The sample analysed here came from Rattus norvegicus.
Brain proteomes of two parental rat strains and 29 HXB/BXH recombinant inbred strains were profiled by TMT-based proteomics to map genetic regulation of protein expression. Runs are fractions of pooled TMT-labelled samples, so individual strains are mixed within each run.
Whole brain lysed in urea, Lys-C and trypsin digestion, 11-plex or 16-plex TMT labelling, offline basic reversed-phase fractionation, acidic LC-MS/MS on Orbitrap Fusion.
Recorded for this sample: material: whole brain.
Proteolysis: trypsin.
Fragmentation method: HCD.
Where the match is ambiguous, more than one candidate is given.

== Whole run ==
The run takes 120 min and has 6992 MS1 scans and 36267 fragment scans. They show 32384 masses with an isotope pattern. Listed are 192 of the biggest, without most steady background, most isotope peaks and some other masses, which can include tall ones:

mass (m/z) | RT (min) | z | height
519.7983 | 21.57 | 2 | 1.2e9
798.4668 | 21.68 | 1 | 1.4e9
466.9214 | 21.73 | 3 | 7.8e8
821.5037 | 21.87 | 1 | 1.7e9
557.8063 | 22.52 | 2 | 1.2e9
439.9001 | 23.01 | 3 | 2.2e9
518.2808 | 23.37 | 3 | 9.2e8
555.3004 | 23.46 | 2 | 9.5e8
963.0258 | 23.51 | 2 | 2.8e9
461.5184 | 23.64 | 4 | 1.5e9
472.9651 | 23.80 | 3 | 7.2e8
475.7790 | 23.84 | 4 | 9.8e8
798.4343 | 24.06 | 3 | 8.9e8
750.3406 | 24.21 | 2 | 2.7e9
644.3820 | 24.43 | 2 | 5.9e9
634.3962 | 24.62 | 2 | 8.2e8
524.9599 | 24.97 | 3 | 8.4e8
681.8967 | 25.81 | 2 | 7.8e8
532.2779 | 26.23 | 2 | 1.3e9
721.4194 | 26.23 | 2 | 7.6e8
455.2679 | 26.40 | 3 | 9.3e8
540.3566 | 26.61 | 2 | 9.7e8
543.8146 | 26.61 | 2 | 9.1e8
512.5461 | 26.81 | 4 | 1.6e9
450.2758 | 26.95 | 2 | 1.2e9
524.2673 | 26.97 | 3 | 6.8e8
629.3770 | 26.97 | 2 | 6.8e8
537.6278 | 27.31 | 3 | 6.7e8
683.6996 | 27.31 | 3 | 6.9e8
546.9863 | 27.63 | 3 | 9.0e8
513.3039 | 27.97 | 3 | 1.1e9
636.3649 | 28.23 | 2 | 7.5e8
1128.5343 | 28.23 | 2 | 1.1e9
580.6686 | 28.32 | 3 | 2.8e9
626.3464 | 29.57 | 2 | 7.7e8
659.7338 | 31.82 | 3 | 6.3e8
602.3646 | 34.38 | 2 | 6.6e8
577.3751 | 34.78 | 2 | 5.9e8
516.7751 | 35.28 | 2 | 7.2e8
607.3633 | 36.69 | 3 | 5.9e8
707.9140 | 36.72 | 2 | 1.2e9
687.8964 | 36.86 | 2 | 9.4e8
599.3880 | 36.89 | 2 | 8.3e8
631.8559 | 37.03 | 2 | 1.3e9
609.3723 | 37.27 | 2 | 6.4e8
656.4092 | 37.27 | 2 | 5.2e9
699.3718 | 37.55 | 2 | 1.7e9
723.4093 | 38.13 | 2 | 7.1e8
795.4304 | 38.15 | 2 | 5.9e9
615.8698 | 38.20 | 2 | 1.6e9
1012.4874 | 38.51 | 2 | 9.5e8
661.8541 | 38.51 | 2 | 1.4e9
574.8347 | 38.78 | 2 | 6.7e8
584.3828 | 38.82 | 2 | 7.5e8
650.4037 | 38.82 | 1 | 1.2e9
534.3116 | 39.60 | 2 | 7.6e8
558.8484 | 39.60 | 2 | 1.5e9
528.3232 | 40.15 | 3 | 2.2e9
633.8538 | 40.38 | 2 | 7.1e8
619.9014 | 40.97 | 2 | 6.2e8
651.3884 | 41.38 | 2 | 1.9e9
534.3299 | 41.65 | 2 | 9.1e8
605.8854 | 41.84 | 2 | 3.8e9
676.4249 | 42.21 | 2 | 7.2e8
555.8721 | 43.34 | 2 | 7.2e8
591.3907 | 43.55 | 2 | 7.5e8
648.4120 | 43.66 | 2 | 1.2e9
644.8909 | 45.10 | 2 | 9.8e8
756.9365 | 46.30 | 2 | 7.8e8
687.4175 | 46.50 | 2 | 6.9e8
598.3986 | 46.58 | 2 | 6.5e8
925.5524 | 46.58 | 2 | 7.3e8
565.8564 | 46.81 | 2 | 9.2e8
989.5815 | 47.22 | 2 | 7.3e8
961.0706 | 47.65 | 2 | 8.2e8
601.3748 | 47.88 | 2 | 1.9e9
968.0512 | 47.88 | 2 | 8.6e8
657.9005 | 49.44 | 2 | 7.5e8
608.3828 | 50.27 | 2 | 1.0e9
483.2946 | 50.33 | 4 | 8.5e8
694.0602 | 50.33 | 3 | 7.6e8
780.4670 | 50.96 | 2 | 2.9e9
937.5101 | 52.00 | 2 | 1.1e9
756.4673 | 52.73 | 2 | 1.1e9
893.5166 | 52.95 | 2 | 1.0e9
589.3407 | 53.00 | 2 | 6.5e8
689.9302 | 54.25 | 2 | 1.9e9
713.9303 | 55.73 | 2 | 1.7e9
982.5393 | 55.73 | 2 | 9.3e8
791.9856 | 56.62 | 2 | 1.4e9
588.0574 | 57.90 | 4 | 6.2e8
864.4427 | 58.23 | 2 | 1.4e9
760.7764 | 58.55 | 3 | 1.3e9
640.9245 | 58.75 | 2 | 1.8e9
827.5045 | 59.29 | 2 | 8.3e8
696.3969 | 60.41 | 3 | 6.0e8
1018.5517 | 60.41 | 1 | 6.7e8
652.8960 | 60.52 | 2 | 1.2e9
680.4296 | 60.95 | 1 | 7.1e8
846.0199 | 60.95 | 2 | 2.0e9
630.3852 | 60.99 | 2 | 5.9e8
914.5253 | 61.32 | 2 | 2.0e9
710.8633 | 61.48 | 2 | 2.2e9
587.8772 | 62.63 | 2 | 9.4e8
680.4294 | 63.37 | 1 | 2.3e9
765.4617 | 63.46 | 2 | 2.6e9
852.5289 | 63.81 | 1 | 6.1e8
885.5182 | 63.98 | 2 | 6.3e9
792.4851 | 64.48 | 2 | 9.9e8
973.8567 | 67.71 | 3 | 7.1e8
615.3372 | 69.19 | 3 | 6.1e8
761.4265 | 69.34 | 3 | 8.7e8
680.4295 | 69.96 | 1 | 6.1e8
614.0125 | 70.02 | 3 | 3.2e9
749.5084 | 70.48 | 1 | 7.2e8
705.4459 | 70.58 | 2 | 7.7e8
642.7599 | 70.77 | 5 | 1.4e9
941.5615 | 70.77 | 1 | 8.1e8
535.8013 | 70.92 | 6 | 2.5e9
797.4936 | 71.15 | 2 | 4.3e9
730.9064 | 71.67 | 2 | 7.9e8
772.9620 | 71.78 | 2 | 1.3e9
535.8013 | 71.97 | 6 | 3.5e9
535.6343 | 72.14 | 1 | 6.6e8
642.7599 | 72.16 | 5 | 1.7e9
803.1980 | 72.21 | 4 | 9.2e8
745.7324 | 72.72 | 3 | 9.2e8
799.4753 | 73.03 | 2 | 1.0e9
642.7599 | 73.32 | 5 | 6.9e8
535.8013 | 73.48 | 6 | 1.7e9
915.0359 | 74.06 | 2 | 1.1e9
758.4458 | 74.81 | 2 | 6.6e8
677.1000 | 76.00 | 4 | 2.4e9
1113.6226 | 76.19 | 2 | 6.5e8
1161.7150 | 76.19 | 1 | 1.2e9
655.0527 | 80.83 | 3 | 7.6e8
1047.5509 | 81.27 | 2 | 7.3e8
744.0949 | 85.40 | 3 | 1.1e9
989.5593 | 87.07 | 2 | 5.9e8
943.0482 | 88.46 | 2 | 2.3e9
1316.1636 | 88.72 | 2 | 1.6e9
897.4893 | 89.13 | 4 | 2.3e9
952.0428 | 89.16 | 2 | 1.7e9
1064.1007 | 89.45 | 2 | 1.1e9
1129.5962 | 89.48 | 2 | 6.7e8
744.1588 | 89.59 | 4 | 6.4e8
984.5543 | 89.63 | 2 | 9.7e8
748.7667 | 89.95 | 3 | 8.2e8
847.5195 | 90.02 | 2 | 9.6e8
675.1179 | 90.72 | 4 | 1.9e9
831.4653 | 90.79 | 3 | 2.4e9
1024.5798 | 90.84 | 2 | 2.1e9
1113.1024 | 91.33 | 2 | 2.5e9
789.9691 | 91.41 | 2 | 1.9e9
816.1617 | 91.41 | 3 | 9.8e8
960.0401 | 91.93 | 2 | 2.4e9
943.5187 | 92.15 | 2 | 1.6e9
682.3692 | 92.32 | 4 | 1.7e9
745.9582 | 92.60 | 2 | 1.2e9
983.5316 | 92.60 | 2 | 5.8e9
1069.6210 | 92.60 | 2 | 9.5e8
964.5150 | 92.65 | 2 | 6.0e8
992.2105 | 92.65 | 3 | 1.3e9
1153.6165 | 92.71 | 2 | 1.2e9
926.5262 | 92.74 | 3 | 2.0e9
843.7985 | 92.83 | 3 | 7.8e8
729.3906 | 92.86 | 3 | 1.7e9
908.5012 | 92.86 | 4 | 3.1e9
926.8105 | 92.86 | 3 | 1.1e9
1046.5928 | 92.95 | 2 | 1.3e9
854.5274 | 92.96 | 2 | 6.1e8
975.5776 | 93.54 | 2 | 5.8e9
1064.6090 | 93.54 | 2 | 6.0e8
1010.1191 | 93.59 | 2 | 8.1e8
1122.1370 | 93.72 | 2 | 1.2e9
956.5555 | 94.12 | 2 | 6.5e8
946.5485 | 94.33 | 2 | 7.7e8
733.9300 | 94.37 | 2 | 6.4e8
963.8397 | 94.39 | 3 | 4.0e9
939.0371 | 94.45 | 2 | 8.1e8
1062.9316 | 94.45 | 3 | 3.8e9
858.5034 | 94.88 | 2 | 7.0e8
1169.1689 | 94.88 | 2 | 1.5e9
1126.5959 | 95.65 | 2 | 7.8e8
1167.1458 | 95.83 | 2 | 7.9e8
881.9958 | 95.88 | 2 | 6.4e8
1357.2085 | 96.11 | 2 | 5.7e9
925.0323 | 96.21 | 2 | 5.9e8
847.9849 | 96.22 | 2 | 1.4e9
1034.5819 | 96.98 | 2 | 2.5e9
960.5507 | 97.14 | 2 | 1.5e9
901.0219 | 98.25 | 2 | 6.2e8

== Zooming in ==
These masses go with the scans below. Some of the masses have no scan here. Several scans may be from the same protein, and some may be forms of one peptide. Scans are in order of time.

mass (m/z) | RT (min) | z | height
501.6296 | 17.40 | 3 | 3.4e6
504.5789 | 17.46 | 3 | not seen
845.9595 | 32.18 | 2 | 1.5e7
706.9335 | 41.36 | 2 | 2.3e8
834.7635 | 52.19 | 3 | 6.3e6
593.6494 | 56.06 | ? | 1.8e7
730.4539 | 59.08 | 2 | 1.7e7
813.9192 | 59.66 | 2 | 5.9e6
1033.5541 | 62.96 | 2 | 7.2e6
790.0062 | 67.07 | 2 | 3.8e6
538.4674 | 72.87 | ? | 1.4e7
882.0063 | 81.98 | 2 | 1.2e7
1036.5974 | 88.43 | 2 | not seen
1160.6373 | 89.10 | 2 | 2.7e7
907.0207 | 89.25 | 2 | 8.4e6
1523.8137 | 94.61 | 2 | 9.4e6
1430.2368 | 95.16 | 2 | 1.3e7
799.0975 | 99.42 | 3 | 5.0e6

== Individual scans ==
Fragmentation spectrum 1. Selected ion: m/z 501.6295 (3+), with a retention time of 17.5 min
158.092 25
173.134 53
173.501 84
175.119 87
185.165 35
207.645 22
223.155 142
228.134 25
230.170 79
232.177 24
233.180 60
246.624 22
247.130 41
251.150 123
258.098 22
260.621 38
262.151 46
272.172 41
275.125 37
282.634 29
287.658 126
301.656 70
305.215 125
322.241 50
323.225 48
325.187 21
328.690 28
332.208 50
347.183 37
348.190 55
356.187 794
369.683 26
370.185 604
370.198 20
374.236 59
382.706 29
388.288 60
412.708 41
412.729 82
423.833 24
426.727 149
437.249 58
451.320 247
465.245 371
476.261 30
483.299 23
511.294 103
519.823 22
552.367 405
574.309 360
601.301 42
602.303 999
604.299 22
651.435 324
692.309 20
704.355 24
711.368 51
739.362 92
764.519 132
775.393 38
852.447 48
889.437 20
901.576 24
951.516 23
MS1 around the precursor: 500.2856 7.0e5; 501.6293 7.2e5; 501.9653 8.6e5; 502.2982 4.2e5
Leading candidate: (tmtpro)-C(cam)HHLVTK(tmtpro)
Confidence: secure
Protein: Tyrosine 3-monooxygenase (Th, P04177)
Fragment annotation:
158.092 25 ?
173.134 53 ?
173.501 84 ?
175.119 87 ?
185.165 35 ?
207.645 22 ?
223.155 142 HL-CO internal
228.134 25 ?
230.170 79 ?
232.177 24 ?
233.180 60 ?
246.624 22 ?
247.130 41 HH-CO internal
251.150 123 HL internal
258.098 22 ?
260.621 38 ?
262.151 46 ?
272.172 41 ?
275.125 37 HH internal
282.634 29 ?
287.658 126 ?
301.656 70 b2++
305.215 125 tag ion
322.241 50 ?
323.225 48 ?
325.187 21 ?
328.690 28 ?
332.208 50 ?
347.183 37 ?
348.190 55 ?
356.187 794 ?
369.683 26 ?
370.185 604 b3++
370.198 20 ?
374.236 59 ?
382.706 29 ?
388.288 60 ?
412.708 41 ?
412.729 82 ?
423.833 24 ?
426.727 149 b4++
437.249 58 a1+
451.320 247 y1+
465.245 371 b1+
476.261 30 b5++
483.299 23 ?
511.294 103 ?
519.823 22 y6++
552.367 405 y2+
574.309 360 a2+
601.301 42 ?
602.303 999 b2+
604.299 22 ?
651.435 324 y3+
692.309 20 ?
704.355 24 ?
711.368 51 a3+
739.362 92 b3+
764.519 132 y4+
775.393 38 ?
852.447 48 b4+
889.437 20 ?
901.576 24 y5+
951.516 23 b5+

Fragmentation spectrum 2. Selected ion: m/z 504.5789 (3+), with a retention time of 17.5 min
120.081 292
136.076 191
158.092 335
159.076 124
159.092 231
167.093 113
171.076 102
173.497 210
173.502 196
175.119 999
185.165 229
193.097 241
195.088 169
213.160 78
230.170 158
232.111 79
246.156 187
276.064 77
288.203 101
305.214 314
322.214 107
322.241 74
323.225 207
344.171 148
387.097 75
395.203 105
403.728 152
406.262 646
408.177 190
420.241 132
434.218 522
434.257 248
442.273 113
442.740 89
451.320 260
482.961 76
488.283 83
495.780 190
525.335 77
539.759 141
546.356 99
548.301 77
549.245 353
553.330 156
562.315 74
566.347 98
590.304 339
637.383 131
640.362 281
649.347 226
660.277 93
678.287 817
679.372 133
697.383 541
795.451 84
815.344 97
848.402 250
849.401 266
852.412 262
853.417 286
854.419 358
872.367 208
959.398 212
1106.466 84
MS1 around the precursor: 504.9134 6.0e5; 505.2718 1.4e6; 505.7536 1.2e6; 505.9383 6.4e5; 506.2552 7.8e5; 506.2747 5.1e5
Leading candidate: (tmtpro)-TFSGHEDC(cam)VR
Confidence: secure
Protein: Phospholipase A-2-activating protein (Plaa, P54319)
Fragment annotation:
120.081 292 F immonium
136.076 191 ?
158.092 335 y1-NH3+
159.076 124 ?
159.092 231 ?
167.093 113 GH-CO internal
171.076 102 ?
173.497 210 ?
173.502 196 ?
175.119 999 y1+
185.165 229 ?
193.097 241 ?
195.088 169 GH internal
213.160 78 ?
230.170 158 ?
232.111 79 ?
246.156 187 ?
276.064 77 DC(cam) internal
288.203 101 ?
305.214 314 tag ion
322.214 107 ?
322.241 74 ?
323.225 207 ?
344.171 148 ?
387.097 75 ?
395.203 105 ?
403.728 152 ?
406.262 646 b1+
408.177 190 y6++
420.241 132 ?
434.218 522 y3+
434.257 248 ?
442.273 113 ?
442.740 89 ?
451.320 260 ?
482.961 76 ?
488.283 83 ?
495.780 190 ?
525.335 77 a2+
539.759 141 b7++
546.356 99 ?
548.301 77 ?
549.245 353 y4+
553.330 156 b2+
562.315 74 ?
566.347 98 ?
590.304 339 ?
637.383 131 ?
640.362 281 b3+
649.347 226 ?
660.277 93 y5-H2O+
678.287 817 y5+
679.372 133 b4-H2O+
697.383 541 b4+
795.451 84 ?
815.344 97 y6+
848.402 250 ?
849.401 266 ?
852.412 262 ?
853.417 286 ?
854.419 358 ?
872.367 208 y7+
959.398 212 y8+
1106.466 84 y9+

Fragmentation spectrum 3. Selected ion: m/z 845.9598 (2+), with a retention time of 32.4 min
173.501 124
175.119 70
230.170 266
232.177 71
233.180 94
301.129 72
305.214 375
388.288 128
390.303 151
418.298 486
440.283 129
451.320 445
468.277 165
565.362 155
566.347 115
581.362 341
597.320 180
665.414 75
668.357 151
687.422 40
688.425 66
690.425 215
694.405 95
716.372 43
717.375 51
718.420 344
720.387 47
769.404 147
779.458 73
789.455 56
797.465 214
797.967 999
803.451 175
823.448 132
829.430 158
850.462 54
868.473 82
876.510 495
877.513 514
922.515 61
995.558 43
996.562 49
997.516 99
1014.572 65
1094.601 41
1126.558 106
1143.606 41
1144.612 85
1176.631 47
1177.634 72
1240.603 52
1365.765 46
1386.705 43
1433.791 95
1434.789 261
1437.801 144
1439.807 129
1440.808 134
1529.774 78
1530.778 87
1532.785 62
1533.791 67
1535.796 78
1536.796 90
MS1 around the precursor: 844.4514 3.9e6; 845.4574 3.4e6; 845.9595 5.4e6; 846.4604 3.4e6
Leading candidate: (tmtpro)-YEATVEENK(tmtpro)
Confidence: secure
Protein: RCG31143 (Mycbp, A6IS38)
Fragment annotation:
173.501 124 ?
175.119 70 ?
230.170 266 ?
232.177 71 ?
233.180 94 ?
301.129 72 ?
305.214 375 tag ion
388.288 128 ?
390.303 151 ?
418.298 486 ?
440.283 129 a1+
451.320 445 y1+
468.277 165 b1+
565.362 155 y2+
566.347 115 ?
581.362 341 ?
597.320 180 b2+
665.414 75 ?
668.357 151 b3+
687.422 40 ?
688.425 66 ?
690.425 215 ?
694.405 95 y3+
716.372 43 ?
717.375 51 ?
718.420 344 ?
720.387 47 ?
769.404 147 b4+
779.458 73 ?
789.455 56 ?
797.465 214 ?
797.967 999 ?
803.451 175 ?
823.448 132 y4+
829.430 158 ?
850.462 54 b5-H2O+
868.473 82 b5+
876.510 495 ?
877.513 514 ?
922.515 61 y5+
995.558 43 ?
996.562 49 ?
997.516 99 b6+
1014.572 65 ?
1094.601 41 y7+
1126.558 106 b7+
1143.606 41 ?
1144.612 85 ?
1176.631 47 ?
1177.634 72 ?
1240.603 52 b8+
1365.765 46 ?
1386.705 43 ?
1433.791 95 ?
1434.789 261 ?
1437.801 144 ?
1439.807 129 ?
1440.808 134 ?
1529.774 78 ?
1530.778 87 ?
1532.785 62 ?
1533.791 67 ?
1535.796 78 ?
1536.796 90 ?

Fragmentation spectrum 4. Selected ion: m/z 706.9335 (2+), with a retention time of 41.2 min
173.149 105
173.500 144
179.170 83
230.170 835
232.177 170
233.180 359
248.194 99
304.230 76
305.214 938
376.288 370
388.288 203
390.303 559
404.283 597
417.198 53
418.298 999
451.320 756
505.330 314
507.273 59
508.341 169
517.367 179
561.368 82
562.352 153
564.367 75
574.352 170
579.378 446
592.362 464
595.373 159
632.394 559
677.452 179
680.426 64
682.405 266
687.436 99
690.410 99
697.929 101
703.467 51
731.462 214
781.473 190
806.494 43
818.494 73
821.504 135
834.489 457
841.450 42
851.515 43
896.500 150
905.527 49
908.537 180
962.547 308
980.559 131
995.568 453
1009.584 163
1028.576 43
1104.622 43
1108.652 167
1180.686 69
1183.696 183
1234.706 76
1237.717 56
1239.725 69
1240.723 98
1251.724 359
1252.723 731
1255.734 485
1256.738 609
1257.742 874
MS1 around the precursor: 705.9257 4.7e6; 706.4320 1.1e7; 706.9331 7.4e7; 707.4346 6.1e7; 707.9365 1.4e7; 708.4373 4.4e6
Leading candidate: (tmtpro)-VIDVSSGK(tmtpro)
Confidence: secure
Protein: Crystallin zeta like 1 (Cryzl1, Q5XI39)
Fragment annotation:
173.149 105 ?
173.500 144 ?
179.170 83 ?
230.170 835 ?
232.177 170 ?
233.180 359 ?
248.194 99 ?
304.230 76 ?
305.214 938 tag ion
376.288 370 a1+
388.288 203 ?
390.303 559 ?
404.283 597 b1+
417.198 53 ?
418.298 999 ?
451.320 756 y1+
505.330 314 ?
507.273 59 ?
508.341 169 y2+
517.367 179 b2+
561.368 82 ?
562.352 153 ?
564.367 75 ?
574.352 170 ?
579.378 446 ?
592.362 464 ?
595.373 159 y3+
632.394 559 b3+
677.452 179 ?
680.426 64 ?
682.405 266 y4+
687.436 99 ?
690.410 99 ?
697.929 101 precursor-H2O++
703.467 51 a4+
731.462 214 b4+
781.473 190 y5+
806.494 43 ?
818.494 73 b5+
821.504 135 ?
834.489 457 ?
841.450 42 ?
851.515 43 ?
896.500 150 y6+
905.527 49 b6+
908.537 180 ?
962.547 308 b7+
980.559 131 ?
995.568 453 ?
1009.584 163 y7+
1028.576 43 ?
1104.622 43 ?
1108.652 167 ?
1180.686 69 ?
1183.696 183 ?
1234.706 76 ?
1237.717 56 ?
1239.725 69 ?
1240.723 98 ?
1251.724 359 ?
1252.723 731 ?
1255.734 485 ?
1256.738 609 ?
1257.742 874 ?

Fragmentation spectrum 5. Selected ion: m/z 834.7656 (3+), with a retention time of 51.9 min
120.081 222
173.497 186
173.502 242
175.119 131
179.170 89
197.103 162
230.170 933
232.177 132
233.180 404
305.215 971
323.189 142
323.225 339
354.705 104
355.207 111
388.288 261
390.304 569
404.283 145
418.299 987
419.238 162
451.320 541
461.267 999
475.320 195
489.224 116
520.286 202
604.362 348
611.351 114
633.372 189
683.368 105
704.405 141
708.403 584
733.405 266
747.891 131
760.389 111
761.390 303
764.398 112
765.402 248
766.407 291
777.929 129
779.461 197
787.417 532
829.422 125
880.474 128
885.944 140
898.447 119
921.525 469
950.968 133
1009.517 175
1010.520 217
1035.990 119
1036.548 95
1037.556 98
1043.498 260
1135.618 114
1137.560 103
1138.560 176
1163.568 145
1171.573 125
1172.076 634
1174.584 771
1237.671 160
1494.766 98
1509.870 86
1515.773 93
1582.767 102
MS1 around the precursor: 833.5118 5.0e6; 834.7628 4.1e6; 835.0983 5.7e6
Leading candidate: (tmtpro)-IGEEFEEQTVDGRPC(cam)K(tmtpro)
Confidence: secure
Protein: Cellular retinoic acid-binding protein 2 (Crabp2, P51673)
Fragment annotation:
120.081 222 F immonium
173.497 186 ?
173.502 242 ?
175.119 131 ?
179.170 89 ?
197.103 162 ?
230.170 933 ?
232.177 132 ?
233.180 404 ?
305.215 971 tag ion
323.189 142 ?
323.225 339 ?
354.705 104 y3++
355.207 111 ?
388.288 261 ?
390.304 569 a1+
404.283 145 ?
418.299 987 b1+
419.238 162 ?
451.320 541 y1+
461.267 999 y5++
475.320 195 b2+
489.224 116 ?
520.286 202 ?
604.362 348 b3+
611.351 114 y2+
633.372 189 ?
683.368 105 ?
704.405 141 ?
708.403 584 y3+
733.405 266 b4+
747.891 131 ?
760.389 111 ?
761.390 303 ?
764.398 112 ?
765.402 248 ?
766.407 291 ?
777.929 129 ?
779.461 197 ?
787.417 532 ?
829.422 125 ?
880.474 128 b5+
885.944 140 ?
898.447 119 ?
921.525 469 y5+
950.968 133 ?
1009.517 175 b6+
1010.520 217 b6+ iso1
1035.990 119 ?
1036.548 95 y6+
1037.556 98 y6+ iso1
1043.498 260 ?
1135.618 114 y7+
1137.560 103 ?
1138.560 176 b7+
1163.568 145 ?
1171.573 125 ?
1172.076 634 ?
1174.584 771 ?
1237.671 160 ?
1494.766 98 ?
1509.870 86 ?
1515.773 93 ?
1582.767 102 ?

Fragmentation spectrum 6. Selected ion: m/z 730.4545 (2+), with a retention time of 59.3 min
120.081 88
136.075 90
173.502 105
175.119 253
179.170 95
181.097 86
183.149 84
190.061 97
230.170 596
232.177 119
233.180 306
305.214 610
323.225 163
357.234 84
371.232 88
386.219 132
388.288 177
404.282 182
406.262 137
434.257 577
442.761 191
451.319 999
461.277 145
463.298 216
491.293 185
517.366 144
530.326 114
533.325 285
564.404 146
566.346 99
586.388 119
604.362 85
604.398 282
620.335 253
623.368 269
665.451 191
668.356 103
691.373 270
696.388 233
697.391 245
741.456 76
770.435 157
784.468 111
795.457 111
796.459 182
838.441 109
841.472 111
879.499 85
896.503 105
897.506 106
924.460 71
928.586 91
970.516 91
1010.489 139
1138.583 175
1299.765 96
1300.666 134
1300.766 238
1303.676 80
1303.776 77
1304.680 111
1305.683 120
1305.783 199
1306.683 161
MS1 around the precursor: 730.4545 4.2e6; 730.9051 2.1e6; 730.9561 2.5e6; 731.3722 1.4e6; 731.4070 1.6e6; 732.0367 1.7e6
Leading candidate: (tmtpro)-EVYVTLK(tmtpro)
Confidence: secure
Protein: Tyrosine 3-monooxygenase (Th, P04177)
Fragment annotation:
120.081 88 ?
136.075 90 Y immonium
173.502 105 ?
175.119 253 ?
179.170 95 ?
181.097 86 ?
183.149 84 ?
190.061 97 ?
230.170 596 ?
232.177 119 ?
233.180 306 ?
305.214 610 tag ion
323.225 163 ?
357.234 84 ?
371.232 88 ?
386.219 132 ?
388.288 177 ?
404.282 182 ?
406.262 137 a1+
434.257 577 b1+
442.761 191 ?
451.319 999 y1+
461.277 145 ?
463.298 216 ?
491.293 185 ?
517.366 144 ?
530.326 114 ?
533.325 285 b2+
564.404 146 y2+
566.346 99 ?
586.388 119 ?
604.362 85 ?
604.398 282 ?
620.335 253 ?
623.368 269 ?
665.451 191 y3+
668.356 103 ?
691.373 270 ?
696.388 233 b3+
697.391 245 ?
741.456 76 ?
770.435 157 ?
784.468 111 ?
795.457 111 b4+
796.459 182 ?
838.441 109 ?
841.472 111 ?
879.499 85 ?
896.503 105 b5+
897.506 106 b5+ iso1
924.460 71 ?
928.586 91 ?
970.516 91 ?
1010.489 139 ?
1138.583 175 ?
1299.765 96 ?
1300.666 134 ?
1300.766 238 ?
1303.676 80 ?
1303.776 77 ?
1304.680 111 ?
1305.683 120 ?
1305.783 199 ?
1306.683 161 ?

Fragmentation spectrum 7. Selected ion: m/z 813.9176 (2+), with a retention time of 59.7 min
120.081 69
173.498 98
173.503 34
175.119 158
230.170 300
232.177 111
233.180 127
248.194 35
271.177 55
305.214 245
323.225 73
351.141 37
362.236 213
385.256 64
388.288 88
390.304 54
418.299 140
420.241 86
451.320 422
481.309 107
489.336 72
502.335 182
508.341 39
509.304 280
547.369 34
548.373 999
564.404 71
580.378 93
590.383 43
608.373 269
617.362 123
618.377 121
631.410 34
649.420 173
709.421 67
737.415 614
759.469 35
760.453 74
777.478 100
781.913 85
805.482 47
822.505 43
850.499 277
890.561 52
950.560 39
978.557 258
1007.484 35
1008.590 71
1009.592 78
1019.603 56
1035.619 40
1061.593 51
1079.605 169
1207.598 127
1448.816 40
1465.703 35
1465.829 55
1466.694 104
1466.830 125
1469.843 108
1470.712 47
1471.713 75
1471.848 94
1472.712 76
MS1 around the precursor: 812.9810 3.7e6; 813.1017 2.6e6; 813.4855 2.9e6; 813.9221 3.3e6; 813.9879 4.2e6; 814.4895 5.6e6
Leading candidate: (tmtpro)-DSLSMGDDTLLR
Confidence: probable
Protein: Receptor-type tyrosine-protein phosphatase N2 (Ptprn2, Q63475)
Fragment annotation:
120.081 69 ?
173.498 98 ?
173.503 34 ?
175.119 158 y1+
230.170 300 ?
232.177 111 ?
233.180 127 ?
248.194 35 ?
271.177 55 y2-NH3+
305.214 245 tag ion
323.225 73 ?
351.141 37 ?
362.236 213 ?
385.256 64 ?
388.288 88 ?
390.304 54 ?
418.299 140 ?
420.241 86 b1+
451.320 422 ?
481.309 107 ?
489.336 72 ?
502.335 182 y4+
508.341 39 ?
509.304 280 ?
547.369 34 ?
548.373 999 ?
564.404 71 ?
580.378 93 ?
590.383 43 ?
608.373 269 ?
617.362 123 y5+
618.377 121 ?
631.410 34 ?
649.420 173 ?
709.421 67 ?
737.415 614 ?
759.469 35 ?
760.453 74 ?
777.478 100 ?
781.913 85 ?
805.482 47 ?
822.505 43 ?
850.499 277 ?
890.561 52 ?
950.560 39 ?
978.557 258 ?
1007.484 35 y9+
1008.590 71 ?
1009.592 78 ?
1019.603 56 ?
1035.619 40 ?
1061.593 51 ?
1079.605 169 ?
1207.598 127 y11+
1448.816 40 ?
1465.703 35 ?
1465.829 55 ?
1466.694 104 ?
1466.830 125 ?
1469.843 108 ?
1470.712 47 ?
1471.713 75 ?
1471.848 94 ?
1472.712 76 ?

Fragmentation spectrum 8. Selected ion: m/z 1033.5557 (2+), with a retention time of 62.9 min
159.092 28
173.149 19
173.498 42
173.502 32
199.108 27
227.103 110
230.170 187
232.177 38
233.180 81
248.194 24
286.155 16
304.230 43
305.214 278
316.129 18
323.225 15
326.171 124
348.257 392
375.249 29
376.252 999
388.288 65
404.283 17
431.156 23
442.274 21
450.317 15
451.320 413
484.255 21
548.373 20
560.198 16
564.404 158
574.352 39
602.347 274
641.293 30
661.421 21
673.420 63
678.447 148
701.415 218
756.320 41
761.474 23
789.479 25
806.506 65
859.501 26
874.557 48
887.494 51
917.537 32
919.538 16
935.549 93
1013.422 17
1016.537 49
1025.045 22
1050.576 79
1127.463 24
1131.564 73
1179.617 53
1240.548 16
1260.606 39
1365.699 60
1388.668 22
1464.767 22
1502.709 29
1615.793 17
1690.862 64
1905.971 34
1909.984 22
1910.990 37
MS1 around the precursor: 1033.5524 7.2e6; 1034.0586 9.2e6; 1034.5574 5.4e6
Leading candidate: (tmtpro)-APEVWEDEQNLK(tmtpro)
Confidence: secure
Protein: Receptor-type tyrosine-protein phosphatase N2 (Ptprn2, Q63475)
Fragment annotation:
159.092 28 W immonium
173.149 19 ?
173.498 42 ?
173.502 32 ?
199.108 27 PE-CO internal
227.103 110 PE internal
230.170 187 ?
232.177 38 ?
233.180 81 ?
248.194 24 ?
286.155 16 VW internal
304.230 43 ?
305.214 278 tag ion
316.129 18 WE internal
323.225 15 ?
326.171 124 PEV internal
348.257 392 a1+
375.249 29 ?
376.252 999 b1+
388.288 65 ?
404.283 17 ?
431.156 23 WED internal
442.274 21 ?
450.317 15 ?
451.320 413 y1+
484.255 21 ?
548.373 20 ?
560.198 16 WEDE internal
564.404 158 y2+
574.352 39 a3+
602.347 274 b3+
641.293 30 PEVWE internal
661.421 21 y3-NH3+
673.420 63 a4+
678.447 148 y3+
701.415 218 b4+
756.320 41 PEVWED internal
761.474 23 ?
789.479 25 y4-NH3+
806.506 65 y4+
859.501 26 a5+
874.557 48 ?
887.494 51 b5+
917.537 32 y5-H2O+
919.538 16 ?
935.549 93 y5+
1013.422 17 ?
1016.537 49 b6+
1025.045 22 precursor-NH3++
1050.576 79 y6+
1127.463 24 ?
1131.564 73 b7+
1179.617 53 y7+
1240.548 16 ?
1260.606 39 b8+
1365.699 60 y8+
1388.668 22 b9+
1464.767 22 y9+
1502.709 29 b10+
1615.793 17 b11+
1690.862 64 y11+
1905.971 34 ?
1909.984 22 ?
1910.990 37 ?

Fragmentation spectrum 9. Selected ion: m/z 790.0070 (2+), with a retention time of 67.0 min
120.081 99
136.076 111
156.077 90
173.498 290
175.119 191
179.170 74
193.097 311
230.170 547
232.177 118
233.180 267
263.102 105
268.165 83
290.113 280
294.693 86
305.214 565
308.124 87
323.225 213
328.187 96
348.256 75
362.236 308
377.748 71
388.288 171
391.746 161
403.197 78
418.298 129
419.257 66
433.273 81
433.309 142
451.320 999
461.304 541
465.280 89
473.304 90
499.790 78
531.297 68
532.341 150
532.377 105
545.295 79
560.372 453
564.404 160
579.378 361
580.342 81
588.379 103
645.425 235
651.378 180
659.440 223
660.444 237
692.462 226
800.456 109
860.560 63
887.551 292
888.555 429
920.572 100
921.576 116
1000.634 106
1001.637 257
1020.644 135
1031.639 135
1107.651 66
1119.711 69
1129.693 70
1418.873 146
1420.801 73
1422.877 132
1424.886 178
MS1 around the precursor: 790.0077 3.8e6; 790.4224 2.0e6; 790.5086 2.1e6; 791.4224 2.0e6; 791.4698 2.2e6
Leading candidate: (tmtpro)-GVVVEVIQK(tmtpro)
Confidence: probable
Protein: SH3 and PX domain-containing protein 2B (Sh3pxd2b, M0RCP2)
Fragment annotation:
120.081 99 ?
136.076 111 ?
156.077 90 ?
173.498 290 ?
175.119 191 ?
179.170 74 ?
193.097 311 ?
230.170 547 ?
232.177 118 ?
233.180 267 ?
263.102 105 ?
268.165 83 ?
290.113 280 ?
294.693 86 ?
305.214 565 tag ion
308.124 87 ?
323.225 213 ?
328.187 96 VVE internal
348.256 75 ?
362.236 308 b1+
377.748 71 ?
388.288 171 ?
391.746 161 ?
403.197 78 ?
418.298 129 ?
419.257 66 ?
433.273 81 ?
433.309 142 a2+
451.320 999 y1+
461.304 541 b2+
465.280 89 ?
473.304 90 ?
499.790 78 ?
531.297 68 ?
532.341 150 ?
532.377 105 a3+
545.295 79 ?
560.372 453 b3+
564.404 160 ?
579.378 361 y2+
580.342 81 ?
588.379 103 ?
645.425 235 ?
651.378 180 ?
659.440 223 b4+
660.444 237 ?
692.462 226 y3+
800.456 109 ?
860.560 63 ?
887.551 292 b6+
888.555 429 ?
920.572 100 y5+
921.576 116 y5+ iso1
1000.634 106 b7+
1001.637 257 y6-H2O+
1020.644 135 ?
1031.639 135 ?
1107.651 66 ?
1119.711 69 ?
1129.693 70 ?
1418.873 146 ?
1420.801 73 ?
1422.877 132 ?
1424.886 178 ?

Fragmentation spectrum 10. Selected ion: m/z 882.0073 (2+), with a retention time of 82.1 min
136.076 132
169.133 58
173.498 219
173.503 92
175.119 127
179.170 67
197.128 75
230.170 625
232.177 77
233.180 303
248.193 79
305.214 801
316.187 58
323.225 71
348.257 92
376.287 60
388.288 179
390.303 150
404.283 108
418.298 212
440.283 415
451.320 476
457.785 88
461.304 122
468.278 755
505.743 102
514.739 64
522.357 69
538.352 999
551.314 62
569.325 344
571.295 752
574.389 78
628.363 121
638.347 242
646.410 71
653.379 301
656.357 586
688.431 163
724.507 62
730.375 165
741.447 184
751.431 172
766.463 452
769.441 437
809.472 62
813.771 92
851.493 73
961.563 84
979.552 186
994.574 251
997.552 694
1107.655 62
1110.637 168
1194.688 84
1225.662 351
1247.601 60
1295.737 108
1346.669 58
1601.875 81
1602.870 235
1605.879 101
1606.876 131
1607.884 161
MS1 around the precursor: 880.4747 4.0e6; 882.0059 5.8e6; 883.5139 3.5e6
Leading candidate: (tmtpro)-YTSILDLDSK(tmtpro)
Confidence: secure
Protein: SMCR8-C9orf72 complex subunit (Smcr8, D3ZJR6)
Fragment annotation:
136.076 132 Y immonium
169.133 58 ?
173.498 219 ?
173.503 92 ?
175.119 127 ?
179.170 67 ?
197.128 75 ?
230.170 625 ?
232.177 77 ?
233.180 303 ?
248.193 79 ?
305.214 801 tag ion
316.187 58 ?
323.225 71 ?
348.257 92 ?
376.287 60 ?
388.288 179 ?
390.303 150 ?
404.283 108 ?
418.298 212 ?
440.283 415 a1+
451.320 476 y1+
457.785 88 ?
461.304 122 ?
468.278 755 b1+
505.743 102 ?
514.739 64 ?
522.357 69 ?
538.352 999 y2+
551.314 62 b2-H2O+
569.325 344 b2+
571.295 752 ?
574.389 78 ?
628.363 121 a3+
638.347 242 b3-H2O+
646.410 71 ?
653.379 301 y3+
656.357 586 b3+
688.431 163 ?
724.507 62 ?
730.375 165 ?
741.447 184 a4+
751.431 172 b4-H2O+
766.463 452 y4+
769.441 437 b4+
809.472 62 ?
813.771 92 ?
851.493 73 ?
961.563 84 ?
979.552 186 ?
994.574 251 y6+
997.552 694 b6+
1107.655 62 y7+
1110.637 168 b7+
1194.688 84 y8+
1225.662 351 b8+
1247.601 60 ?
1295.737 108 y9+
1346.669 58 ?
1601.875 81 ?
1602.870 235 ?
1605.879 101 ?
1606.876 131 ?
1607.884 161 ?
Apparently also in the isolation window: (tmtpro)-IVEYLVGDGPQNR/2 at m/z 882.49, with y1+ 175.119, y5+ 571.295, b3+ 646.410, b4+ 809.472, y11+ 1247.601, y12+ 1346.669

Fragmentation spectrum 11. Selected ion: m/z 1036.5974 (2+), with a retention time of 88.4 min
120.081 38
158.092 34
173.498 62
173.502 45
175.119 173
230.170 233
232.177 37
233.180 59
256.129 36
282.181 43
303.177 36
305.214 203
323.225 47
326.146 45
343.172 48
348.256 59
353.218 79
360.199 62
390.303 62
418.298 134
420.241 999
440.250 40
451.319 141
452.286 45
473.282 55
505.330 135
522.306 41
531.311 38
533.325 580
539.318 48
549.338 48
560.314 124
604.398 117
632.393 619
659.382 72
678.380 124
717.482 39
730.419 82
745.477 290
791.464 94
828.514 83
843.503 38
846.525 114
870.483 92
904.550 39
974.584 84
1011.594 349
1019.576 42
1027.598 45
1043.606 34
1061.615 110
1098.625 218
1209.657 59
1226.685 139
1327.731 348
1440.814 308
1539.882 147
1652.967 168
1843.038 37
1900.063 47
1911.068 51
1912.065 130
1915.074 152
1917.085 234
Leading candidate: (tmtpro)-DIVLTQSPALAVSLGQR
Confidence: probable
Protein: RCG64259 (rCG_64259, A6KMY7)
Fragment annotation:
120.081 38 ?
158.092 34 y1-NH3+
173.498 62 ?
173.502 45 ?
175.119 173 y1+
230.170 233 ?
232.177 37 ?
233.180 59 ?
256.129 36 SPA internal
282.181 43 PAL internal
303.177 36 y2+
305.214 203 tag ion
323.225 47 ?
326.146 45 ?
343.172 48 y3-NH3+
348.256 59 ?
353.218 79 PALA internal
360.199 62 y3+
390.303 62 ?
418.298 134 ?
420.241 999 b1+
440.250 40 ?
451.319 141 ?
452.286 45 PALAV internal
473.282 55 y4+
505.330 135 a2+
522.306 41 ?
531.311 38 ?
533.325 580 b2+
539.318 48 PALAVS internal
549.338 48 ?
560.314 124 y5+
604.398 117 a3+
632.393 619 b3+
659.382 72 y6+
678.380 124 ?
717.482 39 a4+
730.419 82 y7+
745.477 290 b4+
791.464 94 ?
828.514 83 b5-H2O+
843.503 38 y8+
846.525 114 b5+
870.483 92 ?
904.550 39 ?
974.584 84 b6+
1011.594 349 y10+
1019.576 42 ?
1027.598 45 precursor-H2O++
1043.606 34 b7-H2O+
1061.615 110 b7+
1098.625 218 y11+
1209.657 59 y12-NH3+
1226.685 139 y12+
1327.731 348 y13+
1440.814 308 y14+
1539.882 147 y15+
1652.967 168 y16+
1843.038 37 ?
1900.063 47 ?
1911.068 51 ?
1912.065 130 ?
1915.074 152 ?
1917.085 234 ?

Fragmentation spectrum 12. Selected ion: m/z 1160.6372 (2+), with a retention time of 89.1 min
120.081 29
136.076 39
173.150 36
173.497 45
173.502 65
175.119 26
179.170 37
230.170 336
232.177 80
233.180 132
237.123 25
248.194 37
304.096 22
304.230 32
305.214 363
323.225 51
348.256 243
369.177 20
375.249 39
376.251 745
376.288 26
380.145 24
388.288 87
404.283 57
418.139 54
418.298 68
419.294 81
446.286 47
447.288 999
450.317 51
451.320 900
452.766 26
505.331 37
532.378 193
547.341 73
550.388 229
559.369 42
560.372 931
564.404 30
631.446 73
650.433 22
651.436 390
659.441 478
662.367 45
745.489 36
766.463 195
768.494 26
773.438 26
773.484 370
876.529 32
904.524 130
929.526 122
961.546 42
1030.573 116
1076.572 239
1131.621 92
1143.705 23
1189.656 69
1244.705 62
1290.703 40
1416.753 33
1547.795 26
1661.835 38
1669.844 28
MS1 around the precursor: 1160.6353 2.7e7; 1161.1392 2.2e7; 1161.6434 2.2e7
Leading candidate: (tmtpro)-AALVNMGDLTTYDTVK(tmtpro)
Confidence: secure
Protein: Mitochondrial uncoupling protein 4 (Slc25a27, Q9EPH5)
Fragment annotation:
120.081 29 ?
136.076 39 Y immonium
173.150 36 ?
173.497 45 ?
173.502 65 ?
175.119 26 ?
179.170 37 ?
230.170 336 ?
232.177 80 ?
233.180 132 ?
237.123 25 ?
248.194 37 ?
304.096 22 MGD internal
304.230 32 ?
305.214 363 tag ion
323.225 51 ?
348.256 243 a1+
369.177 20 ?
375.249 39 ?
376.251 745 b1+
376.288 26 ?
380.145 24 TYD internal
388.288 87 ?
404.283 57 ?
418.139 54 NMGD internal
418.298 68 ?
419.294 81 a2+
446.286 47 ?
447.288 999 b2+
450.317 51 ?
451.320 900 y1+
452.766 26 ?
505.331 37 ?
532.378 193 a3+
547.341 73 ?
550.388 229 y2+
559.369 42 ?
560.372 931 b3+
564.404 30 ?
631.446 73 a4+
650.433 22 ?
651.436 390 y3+
659.441 478 b4+
662.367 45 ?
745.489 36 a5+
766.463 195 y4+
768.494 26 ?
773.438 26 ?
773.484 370 b5+
876.529 32 a6+
904.524 130 b6+
929.526 122 y5+
961.546 42 b7+
1030.573 116 y6+
1076.572 239 b8+
1131.621 92 y7+
1143.705 23 ?
1189.656 69 b9+
1244.705 62 y8+
1290.703 40 b10+
1416.753 33 y10+
1547.795 26 y11+
1661.835 38 y12+
1669.844 28 b13+

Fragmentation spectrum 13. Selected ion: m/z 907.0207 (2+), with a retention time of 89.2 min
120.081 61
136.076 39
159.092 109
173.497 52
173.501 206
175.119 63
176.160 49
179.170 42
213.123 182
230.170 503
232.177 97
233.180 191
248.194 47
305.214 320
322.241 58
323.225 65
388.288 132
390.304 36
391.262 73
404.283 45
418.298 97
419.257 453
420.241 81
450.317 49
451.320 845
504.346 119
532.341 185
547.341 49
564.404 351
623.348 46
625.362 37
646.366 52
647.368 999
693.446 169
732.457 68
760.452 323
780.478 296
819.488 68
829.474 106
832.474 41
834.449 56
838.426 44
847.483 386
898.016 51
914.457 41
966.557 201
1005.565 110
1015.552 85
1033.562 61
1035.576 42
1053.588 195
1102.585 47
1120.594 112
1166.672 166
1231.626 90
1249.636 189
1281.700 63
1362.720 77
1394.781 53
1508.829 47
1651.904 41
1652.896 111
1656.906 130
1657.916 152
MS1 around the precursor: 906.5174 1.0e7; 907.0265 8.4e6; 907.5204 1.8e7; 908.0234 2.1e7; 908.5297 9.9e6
Leading candidate: (tmtpro)-NLDLSWSELK(tmtpro)
Confidence: secure
Protein: Nucleoporin 160 (Nup160, D3ZBL6)
Fragment annotation:
120.081 61 ?
136.076 39 ?
159.092 109 W immonium
173.497 52 ?
173.501 206 ?
175.119 63 ?
176.160 49 ?
179.170 42 ?
213.123 182 ?
230.170 503 ?
232.177 97 ?
233.180 191 ?
248.194 47 ?
305.214 320 tag ion
322.241 58 ?
323.225 65 ?
388.288 132 ?
390.304 36 ?
391.262 73 a1+
404.283 45 ?
418.298 97 ?
419.257 453 b1+
420.241 81 ?
450.317 49 ?
451.320 845 y1+
504.346 119 a2+
532.341 185 b2+
547.341 49 ?
564.404 351 y2+
623.348 46 ?
625.362 37 ?
646.366 52 ?
647.368 999 b3+
693.446 169 y3+
732.457 68 a4+
760.452 323 b4+
780.478 296 y4+
819.488 68 a5+
829.474 106 b5-H2O+
832.474 41 ?
834.449 56 ?
838.426 44 ?
847.483 386 b5+
898.016 51 precursor-H2O++
914.457 41 ?
966.557 201 y5+
1005.565 110 a6+
1015.552 85 b6-H2O+
1033.562 61 b6+
1035.576 42 y6-H2O+
1053.588 195 y6+
1102.585 47 b7-H2O+
1120.594 112 b7+
1166.672 166 y7+
1231.626 90 b8-H2O+
1249.636 189 b8+
1281.700 63 y8+
1362.720 77 b9+
1394.781 53 y9+
1508.829 47 ?
1651.904 41 ?
1652.896 111 ?
1656.906 130 ?
1657.916 152 ?

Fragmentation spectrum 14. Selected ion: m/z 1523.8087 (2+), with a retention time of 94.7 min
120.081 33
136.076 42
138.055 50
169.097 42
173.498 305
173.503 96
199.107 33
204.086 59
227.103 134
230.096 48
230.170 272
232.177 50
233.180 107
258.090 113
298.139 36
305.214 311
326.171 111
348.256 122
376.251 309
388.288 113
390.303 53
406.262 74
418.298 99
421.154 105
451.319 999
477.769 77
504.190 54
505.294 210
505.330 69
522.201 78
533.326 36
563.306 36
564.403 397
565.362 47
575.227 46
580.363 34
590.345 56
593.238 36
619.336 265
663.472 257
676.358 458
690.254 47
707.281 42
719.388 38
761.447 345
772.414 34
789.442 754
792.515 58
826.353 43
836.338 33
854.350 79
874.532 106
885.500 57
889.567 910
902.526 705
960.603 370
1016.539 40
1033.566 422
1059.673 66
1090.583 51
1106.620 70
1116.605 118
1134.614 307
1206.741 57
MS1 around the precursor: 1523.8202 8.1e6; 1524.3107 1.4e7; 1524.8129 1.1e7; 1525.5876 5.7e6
Leading candidate: (tmtpro)-AENGLLMTPC(cam)YTANFVAPEVLK(tmtpro)
Confidence: secure
Protein: Ribosomal protein S6 kinase alpha-1 (Rps6ka1, Q63531)
Fragment annotation:
120.081 33 F immonium
136.076 42 Y immonium
138.055 50 ?
169.097 42 AP internal
173.498 305 ?
173.503 96 ?
199.107 33 TP internal
204.086 59 ?
227.103 134 PE internal
230.096 48 PC(cam)-CO internal
230.170 272 ?
232.177 50 ?
233.180 107 ?
258.090 113 PC(cam) internal
298.139 36 APE internal
305.214 311 tag ion
326.171 111 PEV internal
348.256 122 a1+
376.251 309 b1+
388.288 113 ?
390.303 53 ?
406.262 74 ?
418.298 99 ?
421.154 105 PC(cam)Y internal
451.319 999 y1+
477.769 77 ?
504.190 54 ?
505.294 210 b2+
505.330 69 ?
522.201 78 TPC(cam)Y internal
533.326 36 ?
563.306 36 ?
564.403 397 y2+
565.362 47 ?
575.227 46 ?
580.363 34 ?
590.345 56 ?
593.238 36 PC(cam)YTA internal
619.336 265 b3+
663.472 257 y3+
676.358 458 b4+
690.254 47 ?
707.281 42 PC(cam)YTAN internal
719.388 38 ?
761.447 345 a5+
772.414 34 b5-NH3+
789.442 754 b5+
792.515 58 y4+
826.353 43 ?
836.338 33 ?
854.350 79 ?
874.532 106 a6+
885.500 57 b6-NH3+
889.567 910 y5+
902.526 705 b6+
960.603 370 y6+
1016.539 40 b7-NH3+
1033.566 422 b7+
1059.673 66 y7+
1090.583 51 ?
1106.620 70 a8+
1116.605 118 b8-H2O+
1134.614 307 b8+
1206.741 57 y8+

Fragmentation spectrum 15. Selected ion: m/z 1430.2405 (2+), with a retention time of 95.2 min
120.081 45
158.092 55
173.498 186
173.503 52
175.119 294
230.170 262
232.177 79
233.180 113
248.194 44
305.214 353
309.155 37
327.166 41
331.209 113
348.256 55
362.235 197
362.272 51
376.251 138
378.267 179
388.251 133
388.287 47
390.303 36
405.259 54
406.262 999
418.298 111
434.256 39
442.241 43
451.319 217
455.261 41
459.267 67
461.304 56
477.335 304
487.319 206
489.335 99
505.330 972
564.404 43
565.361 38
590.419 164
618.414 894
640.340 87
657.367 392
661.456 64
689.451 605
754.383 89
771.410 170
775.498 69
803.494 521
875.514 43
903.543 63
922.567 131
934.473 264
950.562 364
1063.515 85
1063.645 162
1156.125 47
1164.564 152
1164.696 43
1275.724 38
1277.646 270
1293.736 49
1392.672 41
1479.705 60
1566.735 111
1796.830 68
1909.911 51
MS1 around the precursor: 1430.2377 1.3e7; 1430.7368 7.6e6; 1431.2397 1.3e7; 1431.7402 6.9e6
Leading candidate: (tmtpro)-TVLANFLTESSDITEYNPTQGVR
Confidence: secure
Protein: Intraflagellar transport protein 22 homolog (Ift22, Q5FVJ7)
Fragment annotation:
120.081 45 F immonium
158.092 55 y1-NH3+
173.498 186 ?
173.503 52 ?
175.119 294 y1+
230.170 262 ?
232.177 79 ?
233.180 113 ?
248.194 44 ?
305.214 353 tag ion
309.155 37 PTQ-H2O internal
327.166 41 PTQ internal
331.209 113 y3+
348.256 55 ?
362.235 197 ?
362.272 51 ?
376.251 138 ?
378.267 179 a1+
388.251 133 ?
388.287 47 ?
390.303 36 ?
405.259 54 ?
406.262 999 b1+
418.298 111 ?
434.256 39 ?
442.241 43 y4-NH3+
451.319 217 ?
455.261 41 ?
459.267 67 y4+
461.304 56 ?
477.335 304 a2+
487.319 206 b2-H2O+
489.335 99 ?
505.330 972 b2+
564.404 43 ?
565.361 38 ?
590.419 164 a3+
618.414 894 b3+
640.340 87 y6-NH3+
657.367 392 y6+
661.456 64 a4+
689.451 605 b4+
754.383 89 y7-NH3+
771.410 170 y7+
775.498 69 a5+
803.494 521 b5+
875.514 43 ?
903.543 63 ?
922.567 131 a6+
934.473 264 y8+
950.562 364 b6+
1063.515 85 y9+
1063.645 162 b7+
1156.125 47 ?
1164.564 152 y10+
1164.696 43 b8+
1275.724 38 b9-H2O+
1277.646 270 y11+
1293.736 49 b9+
1392.672 41 y12+
1479.705 60 y13+
1566.735 111 y14+
1796.830 68 y16+
1909.911 51 y17+

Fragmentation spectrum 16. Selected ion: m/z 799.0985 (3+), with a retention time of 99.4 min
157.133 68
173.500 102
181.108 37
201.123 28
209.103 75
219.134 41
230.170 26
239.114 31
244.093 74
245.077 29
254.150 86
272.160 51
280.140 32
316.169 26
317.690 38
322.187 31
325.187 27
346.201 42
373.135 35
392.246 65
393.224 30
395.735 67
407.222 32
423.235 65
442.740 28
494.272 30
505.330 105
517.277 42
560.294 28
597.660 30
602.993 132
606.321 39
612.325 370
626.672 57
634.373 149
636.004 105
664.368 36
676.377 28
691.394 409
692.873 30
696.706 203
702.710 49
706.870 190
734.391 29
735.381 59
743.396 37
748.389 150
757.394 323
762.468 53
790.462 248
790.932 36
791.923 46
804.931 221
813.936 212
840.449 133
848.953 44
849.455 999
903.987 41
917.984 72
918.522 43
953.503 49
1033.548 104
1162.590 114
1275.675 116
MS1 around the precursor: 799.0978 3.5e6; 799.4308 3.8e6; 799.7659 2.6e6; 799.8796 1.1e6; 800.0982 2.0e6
Leading candidate: (tmtpro)-SLEGVQDELHTLAHALSAIS
Confidence: secure
Protein: Tyrosine 3-monooxygenase (Th, P04177)
Fragment annotation:
157.133 68 ?
173.500 102 ?
181.108 37 AH-CO internal
201.123 28 y2-H2O+
209.103 75 AH internal
219.134 41 y2+
230.170 26 ?
239.114 31 HT internal
244.093 74 QD internal
245.077 29 DE internal
254.150 86 ?
272.160 51 y3-H2O+
280.140 32 AHA internal
316.169 26 ?
317.690 38 ?
322.187 31 LAH internal
325.187 27 ?
346.201 42 ?
373.135 35 QDE internal
392.246 65 b1+
393.224 30 LAHA internal
395.735 67 ?
407.222 32 ?
423.235 65 HTLA internal
442.740 28 ?
494.272 30 ?
505.330 105 b2+
517.277 42 ?
560.294 28 ?
597.660 30 ?
602.993 132 ?
606.321 39 ?
612.325 370 ?
626.672 57 ?
634.373 149 b3+
636.004 105 ?
664.368 36 ?
676.377 28 ?
691.394 409 b4+
692.873 30 ?
696.706 203 ?
702.710 49 ?
706.870 190 b10++
734.391 29 ?
735.381 59 ?
743.396 37 ?
748.389 150 b11-H2O++
757.394 323 b11++
762.468 53 a5+
790.462 248 b5+
790.932 36 ?
791.923 46 ?
804.931 221 b12-H2O++
813.936 212 b12++
840.449 133 b13-H2O++
848.953 44 ?
849.455 999 b13++
903.987 41 ?
917.984 72 b14++
918.522 43 b6+
953.503 49 b15++
1033.548 104 b7+
1162.590 114 b8+
1275.675 116 b9+

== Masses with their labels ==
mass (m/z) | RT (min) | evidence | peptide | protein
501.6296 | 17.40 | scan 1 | (tmtpro)-C(cam)HHLVTK(tmtpro) | Th
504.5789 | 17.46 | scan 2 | (tmtpro)-TFSGHEDC(cam)VR | Plaa
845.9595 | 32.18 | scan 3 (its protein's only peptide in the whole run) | (tmtpro)-YEATVEENK(tmtpro) | Mycbp (rests on one peptide)
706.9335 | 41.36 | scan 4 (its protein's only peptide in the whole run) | (tmtpro)-VIDVSSGK(tmtpro) | Cryzl1 (rests on one peptide)
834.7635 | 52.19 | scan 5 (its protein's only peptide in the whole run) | (tmtpro)-IGEEFEEQTVDGRPC(cam)K(tmtpro) | Crabp2 (rests on one peptide)
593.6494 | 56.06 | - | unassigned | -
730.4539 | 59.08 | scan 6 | (tmtpro)-EVYVTLK(tmtpro) | Th
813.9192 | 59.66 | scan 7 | (tmtpro)-DSLSMGDDTLLR | Ptprn2
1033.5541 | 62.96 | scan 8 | (tmtpro)-APEVWEDEQNLK(tmtpro) | Ptprn2
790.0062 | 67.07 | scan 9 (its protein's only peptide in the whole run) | (tmtpro)-GVVVEVIQK(tmtpro) | Sh3pxd2b (rests on one peptide)
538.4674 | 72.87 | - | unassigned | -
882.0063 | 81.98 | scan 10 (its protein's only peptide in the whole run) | (tmtpro)-YTSILDLDSK(tmtpro) | Smcr8 (rests on one peptide)
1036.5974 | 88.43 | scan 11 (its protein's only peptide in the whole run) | (tmtpro)-DIVLTQSPALAVSLGQR | RCG64259 (A6KMY7) (rests on one peptide)
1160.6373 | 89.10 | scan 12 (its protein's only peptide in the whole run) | (tmtpro)-AALVNMGDLTTYDTVK(tmtpro) | Slc25a27 (rests on one peptide)
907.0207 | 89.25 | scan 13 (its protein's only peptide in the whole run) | (tmtpro)-NLDLSWSELK(tmtpro) | Nup160 (rests on one peptide)
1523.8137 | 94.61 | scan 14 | (tmtpro)-AENGLLMTPC(cam)YTANFVAPEVLK(tmtpro) | Rps6ka1
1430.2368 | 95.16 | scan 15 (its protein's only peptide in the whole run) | (tmtpro)-TVLANFLTESSDITEYNPTQGVR | Ift22 (rests on one peptide)
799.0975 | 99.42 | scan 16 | (tmtpro)-SLEGVQDELHTLAHALSAIS | Th

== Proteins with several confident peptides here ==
- Scans 1, 6 and 16: 3 peptides of Tyrosine 3-monooxygenase (Th, P04177). These scans cover residues 177-183, 235-241 and 479-498 of its 498 residues.
- Scans 7 and 8: 2 peptides of Receptor-type tyrosine-protein phosphatase N2 (Ptprn2, Q63475). These scans cover residues 290-301 and 466-477 of its 1004 residues.